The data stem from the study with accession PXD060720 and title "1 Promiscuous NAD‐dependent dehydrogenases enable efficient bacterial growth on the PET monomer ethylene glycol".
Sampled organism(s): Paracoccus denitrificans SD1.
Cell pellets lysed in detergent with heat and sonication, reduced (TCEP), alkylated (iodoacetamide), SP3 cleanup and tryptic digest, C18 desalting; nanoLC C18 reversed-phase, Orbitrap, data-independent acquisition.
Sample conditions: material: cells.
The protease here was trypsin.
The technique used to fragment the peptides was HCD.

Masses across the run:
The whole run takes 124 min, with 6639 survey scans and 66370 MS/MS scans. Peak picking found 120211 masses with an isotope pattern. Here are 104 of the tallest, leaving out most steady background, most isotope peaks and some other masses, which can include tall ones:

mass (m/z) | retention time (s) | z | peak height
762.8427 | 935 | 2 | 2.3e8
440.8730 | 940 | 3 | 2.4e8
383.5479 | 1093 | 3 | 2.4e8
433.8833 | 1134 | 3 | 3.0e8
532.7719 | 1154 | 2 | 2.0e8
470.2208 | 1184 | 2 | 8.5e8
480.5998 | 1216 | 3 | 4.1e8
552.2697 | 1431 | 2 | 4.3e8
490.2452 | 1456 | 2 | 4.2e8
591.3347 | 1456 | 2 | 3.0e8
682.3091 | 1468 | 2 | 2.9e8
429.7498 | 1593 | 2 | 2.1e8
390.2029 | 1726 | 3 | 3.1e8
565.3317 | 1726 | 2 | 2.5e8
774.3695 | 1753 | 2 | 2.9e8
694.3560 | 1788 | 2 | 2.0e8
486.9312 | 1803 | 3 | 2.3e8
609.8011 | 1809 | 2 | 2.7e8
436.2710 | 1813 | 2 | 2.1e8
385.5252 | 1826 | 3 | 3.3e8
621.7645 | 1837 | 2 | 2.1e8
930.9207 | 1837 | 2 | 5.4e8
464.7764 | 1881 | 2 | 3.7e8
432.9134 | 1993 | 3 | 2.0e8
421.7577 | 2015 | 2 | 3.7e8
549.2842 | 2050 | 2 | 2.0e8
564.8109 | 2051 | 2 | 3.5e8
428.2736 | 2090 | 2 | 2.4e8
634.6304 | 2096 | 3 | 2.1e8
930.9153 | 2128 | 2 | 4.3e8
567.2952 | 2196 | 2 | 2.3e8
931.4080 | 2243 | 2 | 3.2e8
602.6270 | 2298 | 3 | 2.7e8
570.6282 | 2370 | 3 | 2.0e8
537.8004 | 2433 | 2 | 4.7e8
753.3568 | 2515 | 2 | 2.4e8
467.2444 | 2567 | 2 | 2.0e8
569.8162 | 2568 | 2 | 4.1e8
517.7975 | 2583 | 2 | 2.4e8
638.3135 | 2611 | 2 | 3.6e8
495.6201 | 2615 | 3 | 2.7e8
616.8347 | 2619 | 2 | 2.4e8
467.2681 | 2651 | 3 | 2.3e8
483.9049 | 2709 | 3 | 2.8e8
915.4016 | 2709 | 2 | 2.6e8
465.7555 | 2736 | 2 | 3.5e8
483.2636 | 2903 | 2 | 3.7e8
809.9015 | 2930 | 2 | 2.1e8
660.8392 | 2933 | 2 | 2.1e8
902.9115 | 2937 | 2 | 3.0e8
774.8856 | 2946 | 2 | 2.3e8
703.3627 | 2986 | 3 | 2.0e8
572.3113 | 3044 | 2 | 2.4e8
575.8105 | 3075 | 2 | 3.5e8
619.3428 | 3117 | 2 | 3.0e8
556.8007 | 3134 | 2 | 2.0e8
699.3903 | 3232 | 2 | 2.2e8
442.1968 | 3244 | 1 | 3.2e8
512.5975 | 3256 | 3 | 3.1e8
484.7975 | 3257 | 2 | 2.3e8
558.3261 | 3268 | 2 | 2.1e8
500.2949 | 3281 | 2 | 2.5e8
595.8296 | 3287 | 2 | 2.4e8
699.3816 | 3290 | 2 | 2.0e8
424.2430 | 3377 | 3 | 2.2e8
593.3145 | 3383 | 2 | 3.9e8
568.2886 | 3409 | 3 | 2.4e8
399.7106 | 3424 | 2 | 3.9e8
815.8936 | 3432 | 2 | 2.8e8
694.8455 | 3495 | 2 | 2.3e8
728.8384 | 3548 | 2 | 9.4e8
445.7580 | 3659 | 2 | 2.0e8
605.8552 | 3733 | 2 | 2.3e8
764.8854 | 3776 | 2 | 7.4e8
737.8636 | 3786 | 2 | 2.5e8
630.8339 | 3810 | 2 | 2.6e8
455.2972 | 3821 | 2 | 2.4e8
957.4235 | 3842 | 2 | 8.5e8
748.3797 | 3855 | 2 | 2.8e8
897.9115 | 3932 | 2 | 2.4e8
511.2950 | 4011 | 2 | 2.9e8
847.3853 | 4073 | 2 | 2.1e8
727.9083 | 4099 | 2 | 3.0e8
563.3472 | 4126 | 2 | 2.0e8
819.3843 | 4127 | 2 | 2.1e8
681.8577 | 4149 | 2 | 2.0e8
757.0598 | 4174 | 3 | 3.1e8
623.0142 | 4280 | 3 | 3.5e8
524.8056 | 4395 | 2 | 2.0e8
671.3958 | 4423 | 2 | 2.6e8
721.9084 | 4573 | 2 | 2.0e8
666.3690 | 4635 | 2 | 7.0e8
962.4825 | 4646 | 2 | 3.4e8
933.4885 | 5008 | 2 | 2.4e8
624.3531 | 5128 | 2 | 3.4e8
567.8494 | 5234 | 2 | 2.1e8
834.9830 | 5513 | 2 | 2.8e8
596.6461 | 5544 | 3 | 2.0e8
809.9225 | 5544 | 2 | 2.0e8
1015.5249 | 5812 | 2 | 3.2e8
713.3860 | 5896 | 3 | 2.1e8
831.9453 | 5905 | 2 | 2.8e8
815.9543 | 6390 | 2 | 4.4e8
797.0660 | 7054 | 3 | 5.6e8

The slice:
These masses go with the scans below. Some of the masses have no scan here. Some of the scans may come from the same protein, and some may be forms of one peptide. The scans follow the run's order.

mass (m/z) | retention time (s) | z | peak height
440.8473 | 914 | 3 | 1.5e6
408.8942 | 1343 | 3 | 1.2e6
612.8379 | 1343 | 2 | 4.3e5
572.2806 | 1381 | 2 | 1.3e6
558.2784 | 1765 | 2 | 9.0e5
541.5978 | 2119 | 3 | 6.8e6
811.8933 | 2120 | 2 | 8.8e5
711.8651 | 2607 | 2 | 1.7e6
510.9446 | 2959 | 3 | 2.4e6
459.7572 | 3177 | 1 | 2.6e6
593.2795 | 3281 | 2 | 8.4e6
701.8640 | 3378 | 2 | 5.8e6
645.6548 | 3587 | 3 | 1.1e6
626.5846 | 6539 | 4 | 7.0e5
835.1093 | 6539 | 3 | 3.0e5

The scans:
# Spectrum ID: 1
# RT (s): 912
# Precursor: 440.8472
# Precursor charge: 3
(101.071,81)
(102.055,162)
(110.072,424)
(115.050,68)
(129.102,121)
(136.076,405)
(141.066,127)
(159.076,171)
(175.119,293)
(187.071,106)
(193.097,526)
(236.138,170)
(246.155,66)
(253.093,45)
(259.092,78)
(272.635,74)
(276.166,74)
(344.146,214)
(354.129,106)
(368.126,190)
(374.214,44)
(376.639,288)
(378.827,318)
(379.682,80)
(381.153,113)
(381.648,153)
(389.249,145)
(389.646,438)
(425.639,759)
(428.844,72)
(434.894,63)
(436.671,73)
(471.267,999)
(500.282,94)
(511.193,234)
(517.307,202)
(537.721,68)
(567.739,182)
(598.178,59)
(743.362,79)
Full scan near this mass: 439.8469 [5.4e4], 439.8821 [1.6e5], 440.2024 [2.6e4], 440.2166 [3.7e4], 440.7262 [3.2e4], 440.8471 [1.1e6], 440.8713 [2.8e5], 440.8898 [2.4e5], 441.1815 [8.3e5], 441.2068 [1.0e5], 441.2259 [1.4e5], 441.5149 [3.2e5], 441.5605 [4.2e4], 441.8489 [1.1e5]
Top candidate: no reliable match

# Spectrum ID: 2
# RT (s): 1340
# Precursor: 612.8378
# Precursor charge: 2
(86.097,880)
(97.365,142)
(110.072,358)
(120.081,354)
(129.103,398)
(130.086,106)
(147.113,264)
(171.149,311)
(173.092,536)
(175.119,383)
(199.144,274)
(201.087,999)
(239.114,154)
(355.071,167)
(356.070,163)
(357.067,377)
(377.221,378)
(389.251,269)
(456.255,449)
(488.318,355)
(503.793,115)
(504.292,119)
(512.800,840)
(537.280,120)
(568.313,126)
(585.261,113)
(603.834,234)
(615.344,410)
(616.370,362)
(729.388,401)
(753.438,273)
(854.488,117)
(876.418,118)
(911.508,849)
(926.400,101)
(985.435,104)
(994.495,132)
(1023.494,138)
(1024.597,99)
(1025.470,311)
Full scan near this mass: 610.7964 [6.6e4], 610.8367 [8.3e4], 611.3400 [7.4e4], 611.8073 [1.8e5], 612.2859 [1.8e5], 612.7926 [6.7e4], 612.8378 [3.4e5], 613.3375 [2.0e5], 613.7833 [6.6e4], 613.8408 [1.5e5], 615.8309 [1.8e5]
Top candidate: AEIGTHQVLTR
Confidence: 99%
From: DNA replication and repair protein RecF (recF, A1B5X5)
Matched peaks:
- 86.097: Imm-L/I
- 110.072: Imm-H
- 173.092: a2+
- 175.119: y1+
- 201.087: b2+
- 239.114: int TH
- 377.221: y6++
- 389.251: y3+
- 456.255: y8++
- 488.318: y4+
- 503.793: y9-H2O++
- 504.292: y9-NH3++
- 512.800: y9++
- 568.313: y10-H2O++
- 603.834: prec-H2O++
- 616.370: y5+
- 753.438: y6+
- 854.488: y7+
- 911.508: y8+
- 1024.597: y9+

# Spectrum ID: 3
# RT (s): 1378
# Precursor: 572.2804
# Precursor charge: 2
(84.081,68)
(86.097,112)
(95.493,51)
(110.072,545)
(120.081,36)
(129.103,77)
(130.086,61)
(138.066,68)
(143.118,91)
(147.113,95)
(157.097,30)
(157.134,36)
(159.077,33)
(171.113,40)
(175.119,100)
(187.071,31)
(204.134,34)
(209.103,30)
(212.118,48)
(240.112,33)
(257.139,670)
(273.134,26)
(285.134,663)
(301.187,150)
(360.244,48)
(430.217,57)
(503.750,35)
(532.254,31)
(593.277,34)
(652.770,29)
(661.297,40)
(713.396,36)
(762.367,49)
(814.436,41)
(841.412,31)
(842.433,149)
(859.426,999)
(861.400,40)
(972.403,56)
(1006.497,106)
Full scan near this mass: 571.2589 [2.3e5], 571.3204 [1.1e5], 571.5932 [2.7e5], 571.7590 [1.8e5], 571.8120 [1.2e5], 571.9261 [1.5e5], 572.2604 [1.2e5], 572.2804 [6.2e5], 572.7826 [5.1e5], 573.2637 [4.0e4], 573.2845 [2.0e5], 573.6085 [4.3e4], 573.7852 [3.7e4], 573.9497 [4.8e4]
Top candidate: HFPSSGLGGER
Confidence: 90%
From: TRAP dicarboxylate transporter, DctP subunit (Pden_4715, A1BB82)
Matched peaks:
- 86.097: Imm-L/I
- 110.072: Imm-H
- 120.081: Imm-F
- 143.118: int GL-CO
- 159.077: int GE-CO
- 171.113: int GL
- 175.119: y1+
- 187.071: int GE
- 257.139: a2+
- 285.134: b2+
- 430.217: y9++
- 503.750: y10++
- 762.367: y8+
- 841.412: y9-H2O+
- 859.426: y9+
- 1006.497: y10+

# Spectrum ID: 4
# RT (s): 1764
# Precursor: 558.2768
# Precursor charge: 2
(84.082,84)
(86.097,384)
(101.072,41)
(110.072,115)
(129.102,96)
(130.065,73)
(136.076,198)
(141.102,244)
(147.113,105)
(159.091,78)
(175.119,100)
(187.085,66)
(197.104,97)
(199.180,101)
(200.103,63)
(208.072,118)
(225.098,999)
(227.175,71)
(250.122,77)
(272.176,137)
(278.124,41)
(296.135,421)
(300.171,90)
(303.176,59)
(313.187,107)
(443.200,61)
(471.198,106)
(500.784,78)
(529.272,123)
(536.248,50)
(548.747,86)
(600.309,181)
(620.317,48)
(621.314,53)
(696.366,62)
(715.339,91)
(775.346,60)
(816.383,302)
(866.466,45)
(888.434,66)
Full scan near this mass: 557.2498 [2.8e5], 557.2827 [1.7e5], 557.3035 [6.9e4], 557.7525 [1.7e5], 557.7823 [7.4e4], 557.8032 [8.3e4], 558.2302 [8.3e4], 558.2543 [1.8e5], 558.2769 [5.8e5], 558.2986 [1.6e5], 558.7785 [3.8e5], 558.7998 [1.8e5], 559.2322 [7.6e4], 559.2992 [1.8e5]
Top candidate: LWTDAPEQR
Confidence: 99%
From: DNA replication and repair protein RecF (recF, A1B5X5)
Matched peaks:
- 86.097: Imm-L/I
- 101.072: Imm-Q
- 159.091: Imm-W
- 175.119: y1+
- 272.176: a2+
- 300.171: b2+
- 303.176: y2+
- 529.272: y4+
- 600.309: y5+
- 715.339: y6+
- 816.383: y7+

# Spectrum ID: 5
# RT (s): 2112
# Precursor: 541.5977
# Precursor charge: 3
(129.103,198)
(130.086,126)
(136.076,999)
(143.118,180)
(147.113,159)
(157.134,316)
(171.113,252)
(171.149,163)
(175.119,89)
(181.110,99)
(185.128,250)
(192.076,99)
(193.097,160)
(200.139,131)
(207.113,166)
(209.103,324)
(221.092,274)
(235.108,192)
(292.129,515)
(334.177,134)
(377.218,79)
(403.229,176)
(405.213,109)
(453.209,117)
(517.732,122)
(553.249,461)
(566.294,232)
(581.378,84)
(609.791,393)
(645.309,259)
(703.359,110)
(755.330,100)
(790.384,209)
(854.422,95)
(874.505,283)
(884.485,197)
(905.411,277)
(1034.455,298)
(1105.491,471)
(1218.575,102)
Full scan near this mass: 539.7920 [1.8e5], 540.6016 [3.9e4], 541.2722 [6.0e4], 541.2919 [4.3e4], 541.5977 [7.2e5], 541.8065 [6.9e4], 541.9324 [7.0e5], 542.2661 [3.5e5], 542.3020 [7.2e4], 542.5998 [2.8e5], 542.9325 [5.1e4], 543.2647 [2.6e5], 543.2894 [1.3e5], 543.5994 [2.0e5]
Top candidate: IGYALAEDSHYGAGAK
Confidence: 98%
From: TRAP dicarboxylate transporter, DctP subunit (Pden_4715, A1BB82)
Matched peaks:
- 129.103: y1-H2O+
- 130.086: y1-NH3+
- 136.076: Imm-Y
- 143.118: a2+
- 147.113: y1+
- 157.134: int AL-CO
- 171.113: b2+
- 185.128: int AL
- 193.097: int GY-CO
- 200.139: y2-H2O+
- 207.113: int YA-CO
- 221.092: int GY
- 235.108: int YA
- 292.129: int GYA
- 334.177: b3+
- 377.218: a4+
- 403.229: y5+
- 405.213: b4+
- 453.209: y9++
- 517.732: y10++
- 553.249: y11++
- 566.294: y6+
- 609.791: y12++
- 645.309: y13++
- 790.384: y8+
- 905.411: y9+
- 1034.455: y10+
- 1105.491: y11+
- 1218.575: y12+

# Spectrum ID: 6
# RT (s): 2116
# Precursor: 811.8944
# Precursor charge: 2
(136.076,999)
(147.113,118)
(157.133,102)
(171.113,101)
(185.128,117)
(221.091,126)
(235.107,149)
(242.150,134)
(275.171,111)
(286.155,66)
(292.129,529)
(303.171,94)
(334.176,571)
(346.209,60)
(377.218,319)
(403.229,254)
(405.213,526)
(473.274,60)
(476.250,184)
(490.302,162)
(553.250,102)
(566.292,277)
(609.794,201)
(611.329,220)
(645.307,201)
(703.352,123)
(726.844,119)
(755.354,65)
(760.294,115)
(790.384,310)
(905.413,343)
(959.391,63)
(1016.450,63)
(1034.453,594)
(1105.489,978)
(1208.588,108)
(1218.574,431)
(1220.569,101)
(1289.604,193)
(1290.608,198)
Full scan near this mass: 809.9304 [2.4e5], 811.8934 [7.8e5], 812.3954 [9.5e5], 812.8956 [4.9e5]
The same neutral mass as scan 5, in a different charge state and at about the same time. Recurring here: that scan's y8+, y9+, y10+, y11+, y11++, y12+, y12++ and y13++.
Top candidate: IGYALAEDSHYGAGAK
Confidence: 98%
From: TRAP dicarboxylate transporter, DctP subunit (Pden_4715, A1BB82)
Matched peaks:
- 136.076: Imm-Y
- 147.113: y1+
- 157.133: int AL-CO
- 171.113: b2+
- 185.128: int AL
- 221.091: int GY
- 235.107: int YA
- 275.171: y3+
- 292.129: int GYA
- 334.176: b3+
- 346.209: y4+
- 377.218: a4+
- 403.229: y5+
- 405.213: b4+
- 553.250: y11++
- 566.292: y6+
- 609.794: y12++
- 645.307: y13++
- 703.352: y7+
- 726.844: y14++
- 755.354: y15++
- 790.384: y8+
- 905.413: y9+
- 1016.450: y10-H2O+
- 1034.453: y10+
- 1105.489: y11+
- 1218.574: y12+
- 1220.569: b11+
- 1289.604: y13+
- 1290.608: y13+ isotope

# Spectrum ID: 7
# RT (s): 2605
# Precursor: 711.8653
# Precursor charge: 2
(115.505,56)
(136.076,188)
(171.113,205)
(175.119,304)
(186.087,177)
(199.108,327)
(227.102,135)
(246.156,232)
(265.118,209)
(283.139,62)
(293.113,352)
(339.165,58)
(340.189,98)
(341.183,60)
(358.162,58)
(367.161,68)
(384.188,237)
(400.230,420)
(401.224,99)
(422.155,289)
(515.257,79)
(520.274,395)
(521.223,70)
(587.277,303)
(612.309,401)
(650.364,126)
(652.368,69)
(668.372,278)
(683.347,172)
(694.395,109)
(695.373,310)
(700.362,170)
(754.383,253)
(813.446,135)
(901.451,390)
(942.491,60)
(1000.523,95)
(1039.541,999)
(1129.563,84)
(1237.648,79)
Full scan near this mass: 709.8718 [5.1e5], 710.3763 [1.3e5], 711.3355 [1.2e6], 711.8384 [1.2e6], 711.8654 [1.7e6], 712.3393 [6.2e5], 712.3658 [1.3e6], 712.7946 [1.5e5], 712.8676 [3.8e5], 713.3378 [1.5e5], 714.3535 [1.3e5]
Top candidate: unidentified

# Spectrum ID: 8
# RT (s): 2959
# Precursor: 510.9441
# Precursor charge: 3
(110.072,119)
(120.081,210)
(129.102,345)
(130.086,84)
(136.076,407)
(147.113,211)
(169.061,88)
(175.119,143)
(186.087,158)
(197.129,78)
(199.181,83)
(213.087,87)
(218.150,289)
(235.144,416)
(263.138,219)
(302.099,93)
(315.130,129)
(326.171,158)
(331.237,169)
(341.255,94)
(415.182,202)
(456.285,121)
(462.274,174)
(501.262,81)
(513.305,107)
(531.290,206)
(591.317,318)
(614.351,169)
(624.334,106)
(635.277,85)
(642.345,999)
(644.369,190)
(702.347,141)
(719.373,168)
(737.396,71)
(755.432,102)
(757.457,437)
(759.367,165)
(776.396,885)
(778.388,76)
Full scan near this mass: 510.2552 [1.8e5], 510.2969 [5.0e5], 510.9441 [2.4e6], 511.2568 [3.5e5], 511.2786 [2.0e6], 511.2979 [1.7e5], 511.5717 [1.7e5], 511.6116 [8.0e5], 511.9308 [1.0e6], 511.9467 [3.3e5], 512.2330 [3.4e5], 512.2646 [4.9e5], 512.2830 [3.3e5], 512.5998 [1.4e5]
Top candidate: KVLDGEIGQEMLAK
Confidence: 99%
From: TRAP dicarboxylate transporter, DctP subunit (Pden_4715, A1BB82)
Matched peaks:
- 129.102: y1-H2O+
- 130.086: y1-NH3+
- 147.113: y1+
- 186.087: int GQ
- 218.150: y2+
- 302.099: int DGE
- 315.130: int GQE
- 331.237: y3+
- 341.255: b3+
- 415.182: int LDGE
- 456.285: b4+
- 462.274: y4+
- 513.305: b5+
- 591.317: y5+
- 614.351: a6+
- 624.334: b6-H2O+
- 642.345: b6+
- 702.347: y6-NH3+
- 719.373: y6+
- 755.432: b7+
- 759.367: y7-NH3+
- 776.396: y7+

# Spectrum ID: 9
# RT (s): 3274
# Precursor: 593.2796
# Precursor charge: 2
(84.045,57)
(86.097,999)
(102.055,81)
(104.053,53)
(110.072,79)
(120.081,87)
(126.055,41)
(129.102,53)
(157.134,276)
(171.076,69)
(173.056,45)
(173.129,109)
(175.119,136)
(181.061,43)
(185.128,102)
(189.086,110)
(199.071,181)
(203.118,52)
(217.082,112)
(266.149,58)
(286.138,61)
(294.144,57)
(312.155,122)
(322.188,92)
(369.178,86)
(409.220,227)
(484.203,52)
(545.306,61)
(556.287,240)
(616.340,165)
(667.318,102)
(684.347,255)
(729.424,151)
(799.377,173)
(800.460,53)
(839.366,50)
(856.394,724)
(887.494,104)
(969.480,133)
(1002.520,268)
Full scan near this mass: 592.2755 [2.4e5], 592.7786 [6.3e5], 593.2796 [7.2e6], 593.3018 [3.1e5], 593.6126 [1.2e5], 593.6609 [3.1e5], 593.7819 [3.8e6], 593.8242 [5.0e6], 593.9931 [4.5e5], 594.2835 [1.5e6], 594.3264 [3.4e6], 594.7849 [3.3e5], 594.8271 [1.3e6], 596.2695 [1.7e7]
Top candidate: ESLGDQFSFR
Confidence: 99%
From: TRAP dicarboxylate transporter, DctP subunit (Pden_4715, A1BB82)
Matched peaks:
- 84.045: Imm-E-H2O
- 86.097: Imm-L/I
- 102.055: a1+
- 120.081: Imm-F
- 173.056: int GD
- 175.119: y1+
- 189.086: a2+
- 199.071: b2-H2O+
- 217.082: b2+
- 286.138: int LGD
- 312.155: b3-H2O+
- 322.188: y2+
- 369.178: b4-H2O+
- 409.220: y3+
- 484.203: b5-H2O+
- 556.287: y4+
- 667.318: y5-NH3+
- 684.347: y5+
- 799.377: y6+
- 839.366: y7-NH3+
- 856.394: y7+
- 969.480: y8+
Likely co-fragmented peptide: ALDSALAQIER/2 at m/z 593.82, with b2+ 185.128, y4+ 545.306, y5+ 616.340, y6+ 729.424, y7+ 800.460, y8+ 887.494, y9+ 1002.520

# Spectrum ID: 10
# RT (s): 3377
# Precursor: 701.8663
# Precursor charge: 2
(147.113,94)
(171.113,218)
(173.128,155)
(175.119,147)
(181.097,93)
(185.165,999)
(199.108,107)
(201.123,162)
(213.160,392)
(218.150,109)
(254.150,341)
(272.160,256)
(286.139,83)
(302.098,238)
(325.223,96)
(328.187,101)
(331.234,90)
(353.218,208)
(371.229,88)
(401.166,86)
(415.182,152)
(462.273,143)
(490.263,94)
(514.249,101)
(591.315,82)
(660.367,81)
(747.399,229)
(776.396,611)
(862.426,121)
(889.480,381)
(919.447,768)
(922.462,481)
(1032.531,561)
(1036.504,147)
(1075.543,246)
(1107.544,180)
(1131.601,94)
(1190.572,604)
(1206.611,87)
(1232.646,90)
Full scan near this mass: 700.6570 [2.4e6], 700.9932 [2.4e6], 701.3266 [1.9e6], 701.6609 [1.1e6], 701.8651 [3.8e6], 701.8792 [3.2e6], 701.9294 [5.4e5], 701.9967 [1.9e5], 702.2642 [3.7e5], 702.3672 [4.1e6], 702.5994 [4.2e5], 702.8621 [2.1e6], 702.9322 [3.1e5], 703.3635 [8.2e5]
Compared with scan 8, this peptide measures about 128.09 Da lighter. Recurring here: scan 8's y1+, y2+, y3+, y4+, y5+ and y7+. Moved by the same mass: that scan's b3+ to 213.160 (b2+ here), b4+ to 328.187 (b3+ here), b6+ to 514.249 (b5+ here).
Top candidate: VLDGEIGQEMLAK
Confidence: 99%
From: TRAP dicarboxylate transporter, DctP subunit (Pden_4715, A1BB82)
Matched peaks:
- 147.113: y1+
- 185.165: a2+
- 201.123: y2-NH3+
- 213.160: b2+
- 218.150: y2+
- 286.139: int LDG
- 302.098: int DGE
- 328.187: b3+
- 331.234: y3+
- 415.182: int LDGE
- 462.273: y4+
- 514.249: b5+
- 591.315: y5+
- 776.396: y7+
- 889.480: y8+
- 1075.543: y10+
- 1190.572: y11+
Likely co-fragmented peptide: VATVLGDSGISIDR/2 at m/z 701.88, with b2+ 171.113, y1+ 175.119, b3+ 272.160, b4+ 371.229, y4+ 490.263, y6+ 660.367, y7+ 747.399, y8+ 862.426, y9+ 919.447, y10+ 1032.531, y11+ 1131.601, y12+ 1232.646

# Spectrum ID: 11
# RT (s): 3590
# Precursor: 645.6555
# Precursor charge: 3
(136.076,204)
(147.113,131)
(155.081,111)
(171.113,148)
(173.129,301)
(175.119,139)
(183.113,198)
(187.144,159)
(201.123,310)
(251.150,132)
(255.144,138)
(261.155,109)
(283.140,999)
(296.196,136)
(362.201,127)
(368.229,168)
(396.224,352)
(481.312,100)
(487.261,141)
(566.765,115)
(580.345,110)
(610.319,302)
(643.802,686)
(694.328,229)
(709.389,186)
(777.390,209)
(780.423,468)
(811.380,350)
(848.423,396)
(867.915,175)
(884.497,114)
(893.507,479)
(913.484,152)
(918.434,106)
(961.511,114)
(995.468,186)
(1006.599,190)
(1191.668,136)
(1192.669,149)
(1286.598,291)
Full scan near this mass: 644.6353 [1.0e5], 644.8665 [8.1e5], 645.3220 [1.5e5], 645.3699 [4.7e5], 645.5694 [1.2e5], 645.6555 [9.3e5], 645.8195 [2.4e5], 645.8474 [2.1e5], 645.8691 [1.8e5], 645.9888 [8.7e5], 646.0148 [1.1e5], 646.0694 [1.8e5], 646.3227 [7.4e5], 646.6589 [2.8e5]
Top candidate: VTLSFTPGHAEDALGYEK
Confidence: 90%
From: DNA replication and repair protein RecF (recF, A1B5X5)
Matched peaks:
- 136.076: Imm-Y
- 147.113: y1+
- 173.129: a2+
- 183.113: b2-H2O+
- 201.123: b2+
- 296.196: b3-H2O+
- 566.765: y10++
- 643.802: y12++
- 694.328: y13++
- 811.380: y15++
- 867.915: y16++
- 918.434: y17++
- 995.468: y9+
- 1286.598: y12+

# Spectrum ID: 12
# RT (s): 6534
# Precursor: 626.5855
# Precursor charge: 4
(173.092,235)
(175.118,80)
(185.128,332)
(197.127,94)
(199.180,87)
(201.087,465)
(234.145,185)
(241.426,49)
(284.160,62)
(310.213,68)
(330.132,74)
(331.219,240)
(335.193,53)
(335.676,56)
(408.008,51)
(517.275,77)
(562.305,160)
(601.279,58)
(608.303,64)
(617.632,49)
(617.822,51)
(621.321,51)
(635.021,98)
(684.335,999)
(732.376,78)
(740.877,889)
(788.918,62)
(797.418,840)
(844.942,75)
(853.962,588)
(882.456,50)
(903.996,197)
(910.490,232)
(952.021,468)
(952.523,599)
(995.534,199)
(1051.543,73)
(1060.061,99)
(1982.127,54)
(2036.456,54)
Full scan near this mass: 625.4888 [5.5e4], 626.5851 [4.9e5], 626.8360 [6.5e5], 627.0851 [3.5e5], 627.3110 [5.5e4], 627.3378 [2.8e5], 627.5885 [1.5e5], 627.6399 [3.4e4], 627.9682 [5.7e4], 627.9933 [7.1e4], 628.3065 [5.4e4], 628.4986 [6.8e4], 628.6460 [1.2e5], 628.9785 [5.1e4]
Top candidate: ALAEESPVLLLDEVAAHLDADRR
Confidence: 99%
From: DNA replication and repair protein RecF (recF, A1B5X5)
Matched peaks:
- 173.092: int AE-CO
- 175.118: y1+
- 185.128: b2+
- 197.127: int PV
- 201.087: int AE
- 284.160: int SPV
- 310.213: int PVL
- 330.132: int AEE
- 331.219: y2+
- 517.275: y4+
- 562.305: y10++
- 601.279: b6+
- 617.822: y11-H2O++
- 635.021: y17+++
- 684.335: y12++
- 732.376: y13-NH3++
- 740.877: y13++
- 788.918: y14-NH3++
- 844.942: y15-H2O++
- 853.962: y15++
- 882.456: y7+
- 910.490: b9+
- 952.021: y17++
- 952.523: y17++ isotope
- 995.534: y18++
- 1051.543: y19-NH3++
- 1060.061: y19++

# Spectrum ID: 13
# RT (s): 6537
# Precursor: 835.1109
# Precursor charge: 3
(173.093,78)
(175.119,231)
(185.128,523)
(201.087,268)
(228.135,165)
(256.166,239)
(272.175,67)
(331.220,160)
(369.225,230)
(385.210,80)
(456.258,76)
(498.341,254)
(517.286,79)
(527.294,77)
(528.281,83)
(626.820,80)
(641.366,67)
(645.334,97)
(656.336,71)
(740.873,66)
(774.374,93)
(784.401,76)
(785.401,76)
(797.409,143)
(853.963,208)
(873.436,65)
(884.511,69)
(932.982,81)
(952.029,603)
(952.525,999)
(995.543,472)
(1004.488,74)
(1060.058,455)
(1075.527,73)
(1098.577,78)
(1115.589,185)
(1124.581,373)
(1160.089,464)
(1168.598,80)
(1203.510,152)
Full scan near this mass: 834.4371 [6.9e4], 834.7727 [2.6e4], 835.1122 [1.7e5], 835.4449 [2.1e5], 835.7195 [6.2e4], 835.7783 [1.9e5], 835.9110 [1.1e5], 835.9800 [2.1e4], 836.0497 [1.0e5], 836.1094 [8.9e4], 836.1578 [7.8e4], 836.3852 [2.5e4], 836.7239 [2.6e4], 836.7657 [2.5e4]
Same neutral mass as scan 12, in a different charge state and at about the same time. The peaks in common include that scan's y1+, y2+, y4+, y13++, y15++, y17++, y18++ and y19++.
Top candidate: ALAEESPVLLLDEVAAHLDADRR
Confidence: 99%
From: DNA replication and repair protein RecF (recF, A1B5X5)
Matched peaks:
- 173.093: int AE-CO
- 175.119: y1+
- 185.128: b2+
- 201.087: int AE
- 256.166: b3+
- 331.220: y2+
- 385.210: b4+
- 517.286: y4+
- 626.820: y11++
- 740.873: y13++
- 797.409: b8+
- 853.963: y15++
- 952.029: y17++
- 952.525: y17++ isotope
- 995.543: y18++
- 1060.058: y19++
- 1115.589: y20-H2O++
- 1124.581: y20++
- 1160.089: y21++

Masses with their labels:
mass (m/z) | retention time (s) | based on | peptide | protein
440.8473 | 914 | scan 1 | unknown | -
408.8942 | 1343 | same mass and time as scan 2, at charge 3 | AEIGTHQVLTR | recF
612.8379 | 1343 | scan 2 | AEIGTHQVLTR | recF
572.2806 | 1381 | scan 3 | HFPSSGLGGER | TRAP dicarboxylate transporter, DctP subunit (A1BB82)
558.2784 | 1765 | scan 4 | LWTDAPEQR | recF
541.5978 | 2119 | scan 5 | IGYALAEDSHYGAGAK | TRAP dicarboxylate transporter, DctP subunit (A1BB82)
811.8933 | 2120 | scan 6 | IGYALAEDSHYGAGAK | TRAP dicarboxylate transporter, DctP subunit (A1BB82)
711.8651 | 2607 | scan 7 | unknown | -
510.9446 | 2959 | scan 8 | KVLDGEIGQEMLAK | TRAP dicarboxylate transporter, DctP subunit (A1BB82)
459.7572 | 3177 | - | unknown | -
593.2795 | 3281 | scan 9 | ESLGDQFSFR | TRAP dicarboxylate transporter, DctP subunit (A1BB82)
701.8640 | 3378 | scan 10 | VLDGEIGQEMLAK | TRAP dicarboxylate transporter, DctP subunit (A1BB82)
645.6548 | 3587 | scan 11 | VTLSFTPGHAEDALGYEK | recF
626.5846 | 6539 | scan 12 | ALAEESPVLLLDEVAAHLDADRR | recF
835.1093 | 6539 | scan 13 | ALAEESPVLLLDEVAAHLDADRR | recF

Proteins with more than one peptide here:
- Scans 2, 4, 11, 12 and 13: 4 peptides of DNA replication and repair protein RecF (recF, A1B5X5). These scans cover residues 73-83, 120-128, 135-152 and 288-310 of its 358 residues.
- Scans 3, 5, 6, 8, 9 and 10: 5 peptides of TRAP dicarboxylate transporter, DctP subunit (Pden_4715, A1BB82). These scans cover residues 25-40, 48-68 and 113-126 of its 322 residues.